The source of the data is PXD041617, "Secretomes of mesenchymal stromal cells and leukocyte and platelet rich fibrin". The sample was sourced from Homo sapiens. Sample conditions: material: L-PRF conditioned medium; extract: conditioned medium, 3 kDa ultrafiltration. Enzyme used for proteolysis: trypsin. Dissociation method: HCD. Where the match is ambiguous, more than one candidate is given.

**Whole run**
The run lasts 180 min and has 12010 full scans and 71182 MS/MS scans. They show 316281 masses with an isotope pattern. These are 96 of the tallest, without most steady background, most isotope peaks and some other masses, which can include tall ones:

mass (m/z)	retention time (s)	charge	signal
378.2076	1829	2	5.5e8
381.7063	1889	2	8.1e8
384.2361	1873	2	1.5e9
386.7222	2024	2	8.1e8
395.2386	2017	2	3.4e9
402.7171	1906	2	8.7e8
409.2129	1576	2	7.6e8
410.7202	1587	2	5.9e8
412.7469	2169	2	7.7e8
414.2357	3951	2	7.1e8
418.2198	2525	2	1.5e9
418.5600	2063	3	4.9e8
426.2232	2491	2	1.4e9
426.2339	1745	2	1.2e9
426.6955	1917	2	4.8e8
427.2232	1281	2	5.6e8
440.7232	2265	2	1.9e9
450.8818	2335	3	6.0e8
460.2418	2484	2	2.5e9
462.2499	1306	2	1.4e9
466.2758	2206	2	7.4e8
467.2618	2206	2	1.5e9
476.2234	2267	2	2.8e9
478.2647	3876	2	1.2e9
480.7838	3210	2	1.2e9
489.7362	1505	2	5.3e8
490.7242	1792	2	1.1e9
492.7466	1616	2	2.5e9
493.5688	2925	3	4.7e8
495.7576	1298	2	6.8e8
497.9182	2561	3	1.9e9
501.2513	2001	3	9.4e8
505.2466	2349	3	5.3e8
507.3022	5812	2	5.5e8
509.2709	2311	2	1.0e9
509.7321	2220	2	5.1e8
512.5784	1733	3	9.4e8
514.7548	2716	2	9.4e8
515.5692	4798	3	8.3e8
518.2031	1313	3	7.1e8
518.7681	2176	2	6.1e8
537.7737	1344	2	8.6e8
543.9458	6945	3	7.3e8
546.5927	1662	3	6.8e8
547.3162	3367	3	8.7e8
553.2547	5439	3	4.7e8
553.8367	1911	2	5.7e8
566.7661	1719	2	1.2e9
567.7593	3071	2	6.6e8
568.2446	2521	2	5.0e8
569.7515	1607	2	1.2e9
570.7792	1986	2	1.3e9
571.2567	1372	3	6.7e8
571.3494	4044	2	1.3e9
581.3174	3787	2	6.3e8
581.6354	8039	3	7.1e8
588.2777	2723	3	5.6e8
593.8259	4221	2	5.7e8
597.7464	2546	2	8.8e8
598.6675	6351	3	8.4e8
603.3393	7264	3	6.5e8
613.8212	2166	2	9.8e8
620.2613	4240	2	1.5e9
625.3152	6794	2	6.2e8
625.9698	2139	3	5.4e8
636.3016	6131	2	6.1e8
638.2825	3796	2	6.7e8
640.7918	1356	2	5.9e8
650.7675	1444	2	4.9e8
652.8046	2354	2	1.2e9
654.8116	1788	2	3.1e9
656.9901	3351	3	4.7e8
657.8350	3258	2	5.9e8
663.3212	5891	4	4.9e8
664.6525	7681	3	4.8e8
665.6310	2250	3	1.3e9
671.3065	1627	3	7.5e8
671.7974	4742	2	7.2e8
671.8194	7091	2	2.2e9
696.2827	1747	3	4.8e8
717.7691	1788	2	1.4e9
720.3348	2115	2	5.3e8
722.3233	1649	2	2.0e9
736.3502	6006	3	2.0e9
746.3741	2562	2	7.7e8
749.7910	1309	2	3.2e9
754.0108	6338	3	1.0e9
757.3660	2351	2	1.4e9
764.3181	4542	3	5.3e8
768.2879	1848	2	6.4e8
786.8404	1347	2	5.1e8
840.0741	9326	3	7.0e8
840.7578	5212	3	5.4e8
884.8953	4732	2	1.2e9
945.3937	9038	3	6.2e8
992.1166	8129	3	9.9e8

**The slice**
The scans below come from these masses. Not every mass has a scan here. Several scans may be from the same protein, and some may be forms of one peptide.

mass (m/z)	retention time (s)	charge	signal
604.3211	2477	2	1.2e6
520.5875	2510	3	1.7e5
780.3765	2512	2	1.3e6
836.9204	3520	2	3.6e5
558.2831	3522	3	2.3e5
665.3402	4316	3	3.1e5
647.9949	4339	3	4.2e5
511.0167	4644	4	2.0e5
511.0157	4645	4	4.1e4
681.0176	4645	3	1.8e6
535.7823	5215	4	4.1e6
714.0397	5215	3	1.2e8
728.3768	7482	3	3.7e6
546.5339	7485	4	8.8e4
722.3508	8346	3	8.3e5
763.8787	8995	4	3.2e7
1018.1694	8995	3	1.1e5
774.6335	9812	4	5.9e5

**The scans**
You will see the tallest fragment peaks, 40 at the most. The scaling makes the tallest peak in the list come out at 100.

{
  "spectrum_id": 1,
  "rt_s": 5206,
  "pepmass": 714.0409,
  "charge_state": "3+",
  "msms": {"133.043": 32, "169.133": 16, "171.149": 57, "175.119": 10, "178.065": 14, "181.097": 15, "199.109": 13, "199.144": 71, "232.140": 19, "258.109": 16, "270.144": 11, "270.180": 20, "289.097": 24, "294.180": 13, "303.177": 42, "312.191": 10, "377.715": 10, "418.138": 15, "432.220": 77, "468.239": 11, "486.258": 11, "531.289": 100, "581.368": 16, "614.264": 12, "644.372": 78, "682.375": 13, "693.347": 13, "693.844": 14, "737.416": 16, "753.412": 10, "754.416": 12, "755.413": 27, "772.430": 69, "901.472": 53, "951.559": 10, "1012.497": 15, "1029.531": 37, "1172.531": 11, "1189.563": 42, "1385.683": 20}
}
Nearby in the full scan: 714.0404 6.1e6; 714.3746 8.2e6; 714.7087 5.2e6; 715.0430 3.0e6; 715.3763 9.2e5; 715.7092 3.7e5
Ranking:
* VVAPTISSPVC[Carbamidomethyl]QEQLVEAGR (0.99)
From: Talin-1 (TLN1, Q9Y490)
Peak identities: 133.043 -> imm(C(cam)); 171.149 -> a2+; 175.119 -> y1+; 181.097 -> int(PT-H2O); 199.109 -> int(PT); 199.144 -> b2+; 232.140 -> y2+; 258.109 -> int(QE); 270.144 -> int(APT); 270.180 -> b3+; 289.097 -> int(C[Carbamidomethyl]Q); 294.180 -> int(PTI-H2O); 303.177 -> y3+; 312.191 -> int(PTI); 377.715 -> y7-H2O++; 418.138 -> int(C[Carbamidomethyl]QE); 432.220 -> y4+; 486.258 -> int(PTISS); 531.289 -> y5+; 581.368 -> b6+; 614.264 -> int(PVC[Carbamidomethyl]QE); 644.372 -> y6+; 693.347 -> y12++; 693.844 -> y12++ isotope; 737.416 -> b8-H2O+; 754.416 -> y7-H2O+; 772.430 -> y7+; 901.472 -> y8+; 951.559 -> b10+; 1012.497 -> y9-NH3+; 1029.531 -> y9+; 1172.531 -> y10-NH3+; 1189.563 -> y10+; 1385.683 -> y12+

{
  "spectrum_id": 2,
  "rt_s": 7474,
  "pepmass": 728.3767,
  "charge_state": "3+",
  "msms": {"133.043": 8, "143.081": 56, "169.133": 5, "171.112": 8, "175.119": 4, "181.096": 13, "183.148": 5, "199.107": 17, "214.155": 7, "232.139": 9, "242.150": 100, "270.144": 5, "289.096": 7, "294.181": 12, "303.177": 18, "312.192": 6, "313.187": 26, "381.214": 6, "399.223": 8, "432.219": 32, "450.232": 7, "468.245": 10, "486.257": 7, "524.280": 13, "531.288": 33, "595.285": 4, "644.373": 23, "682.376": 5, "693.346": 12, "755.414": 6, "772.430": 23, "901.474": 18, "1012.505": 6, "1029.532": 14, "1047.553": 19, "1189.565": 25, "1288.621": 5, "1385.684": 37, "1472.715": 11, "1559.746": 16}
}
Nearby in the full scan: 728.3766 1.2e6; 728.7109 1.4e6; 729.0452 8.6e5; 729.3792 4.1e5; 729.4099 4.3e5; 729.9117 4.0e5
Compared with scan 1, the neutral mass is about 43.01 Da heavier. The peaks in common include scan 1's y5+, y6+, y7+, y8+, y9+, y10+, y12+ and y12++. Shifted by that mass: scan 1's b2+ to 242.150, b3+ to 313.187.
Ranking:
* [Carbamyl]-VVAPTISSPVC[Carbamidomethyl]QEQLVEAGR (0.85)
From: Talin-1 (TLN1, Q9Y490)
Peak identities: 133.043 -> imm(C(cam)); 143.081 -> b1+; 171.112 -> int(VA); 175.119 -> y1+; 181.096 -> int(PT-H2O); 199.107 -> int(PT); 214.155 -> a2+; 232.139 -> y2+; 242.150 -> b2+; 270.144 -> int(APT); 289.096 -> int(C[Carbamidomethyl]Q); 294.181 -> int(PTI-H2O); 303.177 -> y3+; 312.192 -> int(PTI); 313.187 -> b3+; 399.223 -> int(PTIS); 432.219 -> y4+; 486.257 -> int(PTISS); 531.288 -> y5+; 595.285 -> y10++; 644.373 -> y6+; 693.346 -> y12++; 772.430 -> y7+; 901.474 -> y8+; 1012.505 -> y9-NH3+; 1029.532 -> y9+; 1189.565 -> y10+; 1288.621 -> y11+; 1385.684 -> y12+; 1472.715 -> y13+; 1559.746 -> y14+

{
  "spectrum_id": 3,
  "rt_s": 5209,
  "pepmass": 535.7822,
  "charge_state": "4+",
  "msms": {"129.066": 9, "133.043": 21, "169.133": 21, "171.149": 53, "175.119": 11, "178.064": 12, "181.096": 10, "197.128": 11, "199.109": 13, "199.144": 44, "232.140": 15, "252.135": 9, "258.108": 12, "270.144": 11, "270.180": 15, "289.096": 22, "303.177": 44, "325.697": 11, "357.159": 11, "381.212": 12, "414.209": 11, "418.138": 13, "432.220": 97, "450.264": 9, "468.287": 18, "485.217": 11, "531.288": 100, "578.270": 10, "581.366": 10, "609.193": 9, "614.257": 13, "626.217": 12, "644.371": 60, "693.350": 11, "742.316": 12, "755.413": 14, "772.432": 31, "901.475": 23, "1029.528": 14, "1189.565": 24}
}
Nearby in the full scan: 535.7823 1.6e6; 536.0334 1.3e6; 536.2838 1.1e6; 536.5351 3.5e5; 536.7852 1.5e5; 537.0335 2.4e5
The same neutral mass as scan 1, at another charge and at about the same time. Shared peaks include that scan's y4+, y5+, y6+, y7+, y8+, y9+, y10+ and y12++.
Ranking:
* VVAPTISSPVC[Carbamidomethyl]QEQLVEAGR (0.99)
From: Talin-1 (TLN1, Q9Y490)
Peak identities: 129.066 -> int(AG); 133.043 -> imm(C(cam)); 169.133 -> int(PV-CO); 171.149 -> a2+; 175.119 -> y1+; 181.096 -> int(PT-H2O); 197.128 -> int(PV); 199.109 -> int(PT); 199.144 -> b2+; 232.140 -> y2+; 252.135 -> int(APT-H2O); 258.108 -> int(QE); 270.144 -> int(APT); 270.180 -> b3+; 289.096 -> int(C[Carbamidomethyl]Q); 303.177 -> y3+; 357.159 -> int(PVC[Carbamidomethyl]); 414.209 -> y4-H2O+; 418.138 -> int(C[Carbamidomethyl]QE); 432.220 -> y4+; 450.264 -> b5-H2O+; 468.287 -> b5+; 485.217 -> int(PVC[Carbamidomethyl]Q); 531.288 -> y5+; 581.366 -> b6+; 614.257 -> int(PVC[Carbamidomethyl]QE); 644.371 -> y6+; 693.350 -> y12++; 742.316 -> int(PVC[Carbamidomethyl]QEQ); 755.413 -> y7-NH3+; 772.432 -> y7+; 901.475 -> y8+; 1029.528 -> y9+; 1189.565 -> y10+

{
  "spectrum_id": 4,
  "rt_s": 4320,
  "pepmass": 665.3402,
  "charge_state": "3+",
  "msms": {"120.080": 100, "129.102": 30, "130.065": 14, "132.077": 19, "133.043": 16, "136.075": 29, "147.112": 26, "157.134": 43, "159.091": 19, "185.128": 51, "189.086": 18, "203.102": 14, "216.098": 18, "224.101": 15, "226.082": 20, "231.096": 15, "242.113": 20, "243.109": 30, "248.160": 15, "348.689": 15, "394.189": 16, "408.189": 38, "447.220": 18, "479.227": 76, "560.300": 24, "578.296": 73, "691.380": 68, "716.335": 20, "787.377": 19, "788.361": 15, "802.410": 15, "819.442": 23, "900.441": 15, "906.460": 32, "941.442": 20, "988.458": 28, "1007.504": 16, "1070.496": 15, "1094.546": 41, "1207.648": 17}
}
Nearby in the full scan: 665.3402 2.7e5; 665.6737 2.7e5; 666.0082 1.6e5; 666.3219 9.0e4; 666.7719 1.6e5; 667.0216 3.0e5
Ranking:
* IAAATQC[Carbamidomethyl]ALSTSQLVAC[Carbamidomethyl]TK (0.99)
From: Talin-1 (TLN1, Q9Y490)
Peak identities: 129.102 -> y1-H2O+; 133.043 -> imm(C(cam)); 147.112 -> y1+; 157.134 -> a2+; 185.128 -> b2+; 189.086 -> int(ST); 216.098 -> int(SQ); 248.160 -> y2+; 408.189 -> y3+; 479.227 -> y4+; 578.296 -> y5+; 691.380 -> y6+; 716.335 -> b7+; 787.377 -> b8+; 802.410 -> y7-NH3+; 819.442 -> y7+; 906.460 -> y8+; 1007.504 -> y9+; 1094.546 -> y10+; 1207.648 -> y11+

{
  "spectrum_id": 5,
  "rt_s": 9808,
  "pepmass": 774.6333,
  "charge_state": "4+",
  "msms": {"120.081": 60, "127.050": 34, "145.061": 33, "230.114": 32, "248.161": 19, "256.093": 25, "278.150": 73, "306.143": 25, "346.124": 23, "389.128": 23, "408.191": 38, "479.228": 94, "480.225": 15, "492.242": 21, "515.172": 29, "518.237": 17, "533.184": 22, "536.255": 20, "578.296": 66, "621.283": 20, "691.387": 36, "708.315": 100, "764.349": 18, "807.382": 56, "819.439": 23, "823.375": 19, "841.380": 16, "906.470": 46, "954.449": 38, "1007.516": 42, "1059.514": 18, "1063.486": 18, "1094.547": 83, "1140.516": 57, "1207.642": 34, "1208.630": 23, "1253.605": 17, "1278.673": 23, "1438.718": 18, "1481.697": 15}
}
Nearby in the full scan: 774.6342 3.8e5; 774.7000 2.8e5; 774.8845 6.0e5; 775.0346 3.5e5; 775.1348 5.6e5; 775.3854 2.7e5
Compared with scan 4, this peptide measures about 1101.51 Da heavier. Shared peaks include that scan's y4+, y5+, y6+, y7+, y8+, y9+, y10+ and y11+.
Ranking:
* [Carbamyl]-TEDSGLQTQVIAAATQC[Carbamidomethyl]ALSTSQLVAC[Carbamidomethyl]TK (0.85)
From: Talin-1 (TLN1, Q9Y490)
Peak identities: 145.061 -> b1+; 230.114 -> int(QT); 248.161 -> y2+; 256.093 -> b2-H2O+; 389.128 -> b3+; 408.191 -> y3+; 479.228 -> y4+; 515.172 -> b5-H2O+; 533.184 -> b5+; 578.296 -> y5+; 691.387 -> y6+; 819.439 -> y7+; 906.470 -> y8+; 1007.516 -> y9+; 1094.547 -> y10+; 1207.642 -> y11+; 1278.673 -> y12+

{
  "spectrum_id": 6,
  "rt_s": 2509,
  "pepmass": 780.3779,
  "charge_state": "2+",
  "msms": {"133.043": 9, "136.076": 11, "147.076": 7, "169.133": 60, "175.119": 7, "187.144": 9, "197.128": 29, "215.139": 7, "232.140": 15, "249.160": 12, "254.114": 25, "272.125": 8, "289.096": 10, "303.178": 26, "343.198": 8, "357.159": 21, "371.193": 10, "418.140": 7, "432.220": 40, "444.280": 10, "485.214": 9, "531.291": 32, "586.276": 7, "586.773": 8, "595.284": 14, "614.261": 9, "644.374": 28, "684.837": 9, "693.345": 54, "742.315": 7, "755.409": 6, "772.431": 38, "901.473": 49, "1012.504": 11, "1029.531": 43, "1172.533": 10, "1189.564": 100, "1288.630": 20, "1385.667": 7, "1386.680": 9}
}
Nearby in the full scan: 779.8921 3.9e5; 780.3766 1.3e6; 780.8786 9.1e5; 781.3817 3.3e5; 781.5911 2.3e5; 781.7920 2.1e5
Relative to scan 3, the neutral mass is about 580.36 Da lighter. Recurring here: scan 3's y4+, y5+, y6+, y7+, y8+, y9+, y10+ and y12++.
Ranking:
* SSPVC[Carbamidomethyl]QEQLVEAGR (0.99)
From: Talin-1 (TLN1, Q9Y490)
Peak identities: 133.043 -> imm(C(cam)); 147.076 -> a2+; 169.133 -> int(PV-CO); 175.119 -> y1+; 197.128 -> int(PV); 232.140 -> y2+; 254.114 -> b3-H2O+; 272.125 -> b3+; 289.096 -> int(C[Carbamidomethyl]Q); 303.178 -> y3+; 343.198 -> a4+; 357.159 -> int(PVC[Carbamidomethyl]); 371.193 -> b4+; 418.140 -> int(C[Carbamidomethyl]QE); 432.220 -> y4+; 485.214 -> int(PVC[Carbamidomethyl]Q); 531.291 -> y5+; 586.276 -> y10-H2O++; 586.773 -> y10-NH3++; 595.284 -> y10++; 614.261 -> int(PVC[Carbamidomethyl]QE); 644.374 -> y6+; 684.837 -> y12-NH3++; 693.345 -> y12++; 742.315 -> int(PVC[Carbamidomethyl]QEQ); 755.409 -> y7-NH3+; 772.431 -> y7+; 901.473 -> y8+; 1012.504 -> y9-NH3+; 1029.531 -> y9+; 1172.533 -> y10-NH3+; 1189.564 -> y10+; 1288.630 -> y11+

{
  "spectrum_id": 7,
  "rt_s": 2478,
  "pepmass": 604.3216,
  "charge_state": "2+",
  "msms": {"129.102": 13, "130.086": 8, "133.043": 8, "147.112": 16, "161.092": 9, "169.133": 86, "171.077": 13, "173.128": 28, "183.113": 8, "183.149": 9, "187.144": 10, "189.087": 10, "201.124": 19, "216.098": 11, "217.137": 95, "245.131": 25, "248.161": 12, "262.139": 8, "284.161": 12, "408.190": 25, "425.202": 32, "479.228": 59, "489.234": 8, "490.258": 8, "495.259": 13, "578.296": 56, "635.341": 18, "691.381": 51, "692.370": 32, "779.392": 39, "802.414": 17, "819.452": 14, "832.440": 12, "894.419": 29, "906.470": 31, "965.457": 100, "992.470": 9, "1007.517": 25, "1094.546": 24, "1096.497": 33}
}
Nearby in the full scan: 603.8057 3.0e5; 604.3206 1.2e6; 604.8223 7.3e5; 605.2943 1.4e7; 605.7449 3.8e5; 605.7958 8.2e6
Compared with scan 4, the neutral mass is about 786.37 Da lighter. Shared peaks include that scan's y2+, y3+, y4+, y5+, y6+, y8+, y9+ and y10+.
Ranking:
* LSTSQLVAC[Carbamidomethyl]TK (0.99)
From: Talin-1 (TLN1, Q9Y490)
Peak identities: 129.102 -> y1-H2O+; 130.086 -> y1-NH3+; 133.043 -> imm(C(cam)); 147.112 -> y1+; 161.092 -> int(ST-CO); 171.077 -> int(ST-H2O); 173.128 -> a2+; 183.113 -> b2-H2O+; 189.087 -> int(ST); 201.124 -> b2+; 216.098 -> int(SQ); 248.161 -> y2+; 284.161 -> b3-H2O+; 408.190 -> y3+; 479.228 -> y4+; 495.259 -> y9-H2O++; 578.296 -> y5+; 691.381 -> y6+; 802.414 -> y7-NH3+; 906.470 -> y8+; 1007.517 -> y9+; 1094.546 -> y10+

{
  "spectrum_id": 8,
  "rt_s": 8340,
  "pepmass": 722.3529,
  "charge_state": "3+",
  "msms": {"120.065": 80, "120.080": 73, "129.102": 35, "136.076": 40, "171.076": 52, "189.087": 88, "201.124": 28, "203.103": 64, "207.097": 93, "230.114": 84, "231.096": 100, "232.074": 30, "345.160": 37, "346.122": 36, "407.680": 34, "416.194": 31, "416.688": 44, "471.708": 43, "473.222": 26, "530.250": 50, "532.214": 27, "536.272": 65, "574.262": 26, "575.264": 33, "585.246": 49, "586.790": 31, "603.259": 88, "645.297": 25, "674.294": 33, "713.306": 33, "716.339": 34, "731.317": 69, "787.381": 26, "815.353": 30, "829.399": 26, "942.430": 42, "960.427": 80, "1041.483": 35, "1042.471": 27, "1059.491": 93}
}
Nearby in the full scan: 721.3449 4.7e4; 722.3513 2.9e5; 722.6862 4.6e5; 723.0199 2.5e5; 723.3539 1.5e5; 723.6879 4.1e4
Ranking:
* TEDSGLQTQVIAAATQC[Carbamidomethyl]ALST (0.90)
From: Talin-1 (TLN1, Q9Y490)
Peak identities: 120.065 -> y1+; 189.087 -> y2-H2O+; 201.124 -> int(LS); 203.103 -> a2+; 207.097 -> y2+; 230.114 -> int(QT); 231.096 -> b2+; 232.074 -> int(C[Carbamidomethyl]A); 345.160 -> int(C[Carbamidomethyl]AL); 346.122 -> b3+; 575.264 -> a6+; 585.246 -> b6-H2O+; 603.259 -> b6+; 713.306 -> b7-H2O+; 716.339 -> precursor-H2O+++; 731.317 -> b7+; 960.427 -> b9+; 1041.483 -> b10-H2O+; 1042.471 -> b10-NH3+; 1059.491 -> b10+

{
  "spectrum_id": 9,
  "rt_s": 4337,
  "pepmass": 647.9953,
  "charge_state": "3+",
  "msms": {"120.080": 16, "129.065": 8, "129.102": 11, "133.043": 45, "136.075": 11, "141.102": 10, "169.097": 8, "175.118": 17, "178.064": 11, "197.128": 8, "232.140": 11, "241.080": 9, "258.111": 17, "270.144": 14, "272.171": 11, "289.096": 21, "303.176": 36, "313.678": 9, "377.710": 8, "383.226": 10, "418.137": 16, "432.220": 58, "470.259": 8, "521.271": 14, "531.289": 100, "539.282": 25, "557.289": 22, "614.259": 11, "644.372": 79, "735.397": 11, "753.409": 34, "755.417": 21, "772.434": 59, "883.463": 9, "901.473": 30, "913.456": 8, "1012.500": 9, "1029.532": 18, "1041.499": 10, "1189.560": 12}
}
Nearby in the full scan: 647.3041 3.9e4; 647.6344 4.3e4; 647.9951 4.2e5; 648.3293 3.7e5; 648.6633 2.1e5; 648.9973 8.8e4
Compared with scan 3, the neutral mass is about 198.14 Da lighter. Shared peaks include scan 3's y3+, y4+, y5+, y6+, y7+, y8+, y9+ and y10+. Moved by the same mass: scan 3's b5+ to 270.144 (b3+ here), b6+ to 383.226 (b4+ here).
Ranking:
* APTISSPVC[Carbamidomethyl]QEQLVEAGR (0.99)
From: Talin-1 (TLN1, Q9Y490)
Peak identities: 129.065 -> int(AG); 133.043 -> imm(C(cam)); 141.102 -> a2+; 169.097 -> b2+; 175.118 -> y1+; 197.128 -> int(PV); 232.140 -> y2+; 270.144 -> b3+; 289.096 -> int(C[Carbamidomethyl]Q); 303.176 -> y3+; 377.710 -> y7-H2O++; 383.226 -> b4+; 418.137 -> int(C[Carbamidomethyl]QE); 432.220 -> y4+; 470.259 -> b5+; 531.289 -> y5+; 539.282 -> b6-H2O+; 557.289 -> b6+; 614.259 -> int(PVC[Carbamidomethyl]QE); 644.372 -> y6+; 735.397 -> b8-H2O+; 753.409 -> b8+; 772.434 -> y7+; 883.463 -> y8-H2O+; 901.473 -> y8+; 1012.500 -> y9-NH3+; 1029.532 -> y9+; 1041.499 -> b10+; 1189.560 -> y10+

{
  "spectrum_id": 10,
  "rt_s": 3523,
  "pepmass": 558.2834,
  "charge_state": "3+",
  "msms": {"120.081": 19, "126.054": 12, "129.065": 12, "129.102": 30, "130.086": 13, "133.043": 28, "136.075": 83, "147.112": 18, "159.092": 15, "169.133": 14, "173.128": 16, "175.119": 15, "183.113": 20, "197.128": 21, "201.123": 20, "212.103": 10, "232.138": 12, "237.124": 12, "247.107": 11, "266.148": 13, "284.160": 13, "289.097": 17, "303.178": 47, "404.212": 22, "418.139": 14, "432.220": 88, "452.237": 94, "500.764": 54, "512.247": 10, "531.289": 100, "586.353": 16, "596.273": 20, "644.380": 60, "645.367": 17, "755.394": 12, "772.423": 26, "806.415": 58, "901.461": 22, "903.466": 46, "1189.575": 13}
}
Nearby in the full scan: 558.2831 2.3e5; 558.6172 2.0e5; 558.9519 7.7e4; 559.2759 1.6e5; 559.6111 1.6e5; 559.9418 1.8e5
Against scan 6, this peptide measures about 113.09 Da heavier. Recurring here: scan 6's y2+, y3+, y4+, y5+, y6+, y7+, y8+ and y10+.
Ranking:
* ISSPVC[Carbamidomethyl]QEQLVEAGR (0.99)
From: Talin-1 (TLN1, Q9Y490)
Peak identities: 129.065 -> int(AG); 133.043 -> imm(C(cam)); 169.133 -> int(PV-CO); 173.128 -> a2+; 175.119 -> y1+; 183.113 -> b2-H2O+; 197.128 -> int(PV); 201.123 -> b2+; 232.138 -> y2+; 266.148 -> y5++; 284.160 -> int(SPV); 289.097 -> int(C[Carbamidomethyl]Q); 303.178 -> y3+; 418.139 -> int(C[Carbamidomethyl]QE); 432.220 -> y4+; 531.289 -> y5+; 644.380 -> y6+; 755.394 -> y7-NH3+; 772.423 -> y7+; 901.461 -> y8+; 1189.575 -> y10+

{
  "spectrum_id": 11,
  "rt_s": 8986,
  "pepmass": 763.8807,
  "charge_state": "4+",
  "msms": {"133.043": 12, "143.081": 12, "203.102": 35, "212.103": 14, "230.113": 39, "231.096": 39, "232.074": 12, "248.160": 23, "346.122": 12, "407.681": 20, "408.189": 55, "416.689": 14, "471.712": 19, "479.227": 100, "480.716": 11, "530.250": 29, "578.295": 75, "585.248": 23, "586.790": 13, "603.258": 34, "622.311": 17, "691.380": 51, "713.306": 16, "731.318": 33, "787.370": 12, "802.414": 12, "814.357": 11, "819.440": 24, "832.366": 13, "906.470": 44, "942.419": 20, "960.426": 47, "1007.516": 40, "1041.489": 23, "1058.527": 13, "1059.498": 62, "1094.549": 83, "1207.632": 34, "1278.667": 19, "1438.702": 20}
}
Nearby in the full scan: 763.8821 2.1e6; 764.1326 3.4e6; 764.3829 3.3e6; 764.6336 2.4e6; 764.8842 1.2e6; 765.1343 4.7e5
Compared with scan 5, the neutral mass is about 43.01 Da lighter. Shared peaks include that scan's y5+, y6+, y7+, y8+, y9+, y10+, y11+ and y12+. Shifted by that mass: scan 5's b3+ to 346.122.
Ranking:
* TEDSGLQTQVIAAATQC[Carbamidomethyl]ALSTSQLVAC[Carbamidomethyl]TK (0.99)
From: Talin-1 (TLN1, Q9Y490)
Peak identities: 133.043 -> imm(C(cam)); 143.081 -> int(AA); 203.102 -> a2+; 212.103 -> int(QT-H2O); 230.113 -> int(QT); 231.096 -> b2+; 232.074 -> int(C[Carbamidomethyl]A); 248.160 -> y2+; 346.122 -> b3+; 408.189 -> y3+; 479.227 -> y4+; 578.295 -> y5+; 585.248 -> b6-H2O+; 603.258 -> b6+; 691.380 -> y6+; 713.306 -> b7-H2O+; 731.318 -> b7+; 802.414 -> y7-NH3+; 814.357 -> b8-H2O+; 819.440 -> y7+; 832.366 -> b8+; 906.470 -> y8+; 942.419 -> b9-H2O+; 960.426 -> b9+; 1007.516 -> y9+; 1041.489 -> b10-H2O+; 1059.498 -> b10+; 1094.549 -> y10+; 1207.632 -> y11+; 1278.667 -> y12+; 1438.702 -> y13+

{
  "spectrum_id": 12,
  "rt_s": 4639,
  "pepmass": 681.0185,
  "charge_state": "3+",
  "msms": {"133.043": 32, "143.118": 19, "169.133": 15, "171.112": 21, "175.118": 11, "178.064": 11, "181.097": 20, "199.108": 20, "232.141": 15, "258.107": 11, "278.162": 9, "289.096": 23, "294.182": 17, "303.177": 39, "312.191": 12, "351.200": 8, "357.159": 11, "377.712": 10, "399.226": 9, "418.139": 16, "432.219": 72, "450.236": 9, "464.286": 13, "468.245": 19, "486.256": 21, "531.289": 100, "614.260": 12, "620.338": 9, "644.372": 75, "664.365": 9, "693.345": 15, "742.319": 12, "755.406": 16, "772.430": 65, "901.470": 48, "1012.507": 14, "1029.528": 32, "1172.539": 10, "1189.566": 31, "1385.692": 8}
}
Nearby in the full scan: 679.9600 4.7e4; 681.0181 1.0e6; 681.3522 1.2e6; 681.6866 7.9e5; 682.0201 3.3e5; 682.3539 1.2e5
Compared with scan 3, this peptide measures about 99.07 Da lighter. Recurring here: that scan's y4+, y5+, y6+, y7+, y8+, y9+, y10+ and y12++. Moved by the same mass: that scan's b3+ to 171.112 (b2+ here).
Ranking:
* VAPTISSPVC[Carbamidomethyl]QEQLVEAGR (0.99)
From: Talin-1 (TLN1, Q9Y490)
Peak identities: 133.043 -> imm(C(cam)); 143.118 -> a2+; 171.112 -> b2+; 175.118 -> y1+; 181.097 -> int(PT-H2O); 199.108 -> int(PT); 232.141 -> y2+; 258.107 -> int(QE); 289.096 -> int(C[Carbamidomethyl]Q); 294.182 -> int(PTI-H2O); 303.177 -> y3+; 312.191 -> int(PTI); 351.200 -> b4-H2O+; 357.159 -> int(PVC[Carbamidomethyl]); 377.712 -> y7-H2O++; 399.226 -> int(PTIS); 418.139 -> int(C[Carbamidomethyl]QE); 432.219 -> y4+; 464.286 -> b5-H2O+; 486.256 -> int(PTISS); 531.289 -> y5+; 614.260 -> int(PVC[Carbamidomethyl]QE); 644.372 -> y6+; 693.345 -> y12++; 742.319 -> int(PVC[Carbamidomethyl]QEQ); 755.406 -> y7-NH3+; 772.430 -> y7+; 901.470 -> y8+; 1012.507 -> b10+; 1029.528 -> y9+; 1172.539 -> y10-NH3+; 1189.566 -> y10+; 1385.692 -> y12+

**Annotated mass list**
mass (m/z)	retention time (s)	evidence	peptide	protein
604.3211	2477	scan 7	LSTSQLVAC[Carbamidomethyl]TK	TLN1
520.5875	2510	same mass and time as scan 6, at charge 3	SSPVC[Carbamidomethyl]QEQLVEAGR	TLN1
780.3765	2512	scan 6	SSPVC[Carbamidomethyl]QEQLVEAGR	TLN1
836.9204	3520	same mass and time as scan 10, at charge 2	ISSPVC[Carbamidomethyl]QEQLVEAGR	TLN1
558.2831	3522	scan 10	ISSPVC[Carbamidomethyl]QEQLVEAGR	TLN1
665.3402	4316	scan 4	IAAATQC[Carbamidomethyl]ALSTSQLVAC[Carbamidomethyl]TK	TLN1
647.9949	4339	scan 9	APTISSPVC[Carbamidomethyl]QEQLVEAGR	TLN1
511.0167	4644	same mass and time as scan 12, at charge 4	VAPTISSPVC[Carbamidomethyl]QEQLVEAGR	TLN1
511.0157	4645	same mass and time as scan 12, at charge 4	VAPTISSPVC[Carbamidomethyl]QEQLVEAGR	TLN1
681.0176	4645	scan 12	VAPTISSPVC[Carbamidomethyl]QEQLVEAGR	TLN1
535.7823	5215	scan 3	VVAPTISSPVC[Carbamidomethyl]QEQLVEAGR	TLN1
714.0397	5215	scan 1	VVAPTISSPVC[Carbamidomethyl]QEQLVEAGR	TLN1
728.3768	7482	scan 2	[Carbamyl]-VVAPTISSPVC[Carbamidomethyl]QEQLVEAGR	TLN1
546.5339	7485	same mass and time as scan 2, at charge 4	[Carbamyl]-VVAPTISSPVC[Carbamidomethyl]QEQLVEAGR	TLN1
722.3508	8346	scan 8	TEDSGLQTQVIAAATQC[Carbamidomethyl]ALST	TLN1
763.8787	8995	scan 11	TEDSGLQTQVIAAATQC[Carbamidomethyl]ALSTSQLVAC[Carbamidomethyl]TK	TLN1
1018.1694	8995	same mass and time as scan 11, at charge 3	TEDSGLQTQVIAAATQC[Carbamidomethyl]ALSTSQLVAC[Carbamidomethyl]TK	TLN1
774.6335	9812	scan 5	[Carbamyl]-TEDSGLQTQVIAAATQC[Carbamidomethyl]ALSTSQLVAC[Carbamidomethyl]TK	TLN1

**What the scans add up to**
- Scans 1, 2, 3, 4, 5, 6, 7, 8, 9, 10, 11 and 12: 9 peptides of Talin-1 (TLN1, Q9Y490). These scans cover residues 693-741 of its 2541 residues.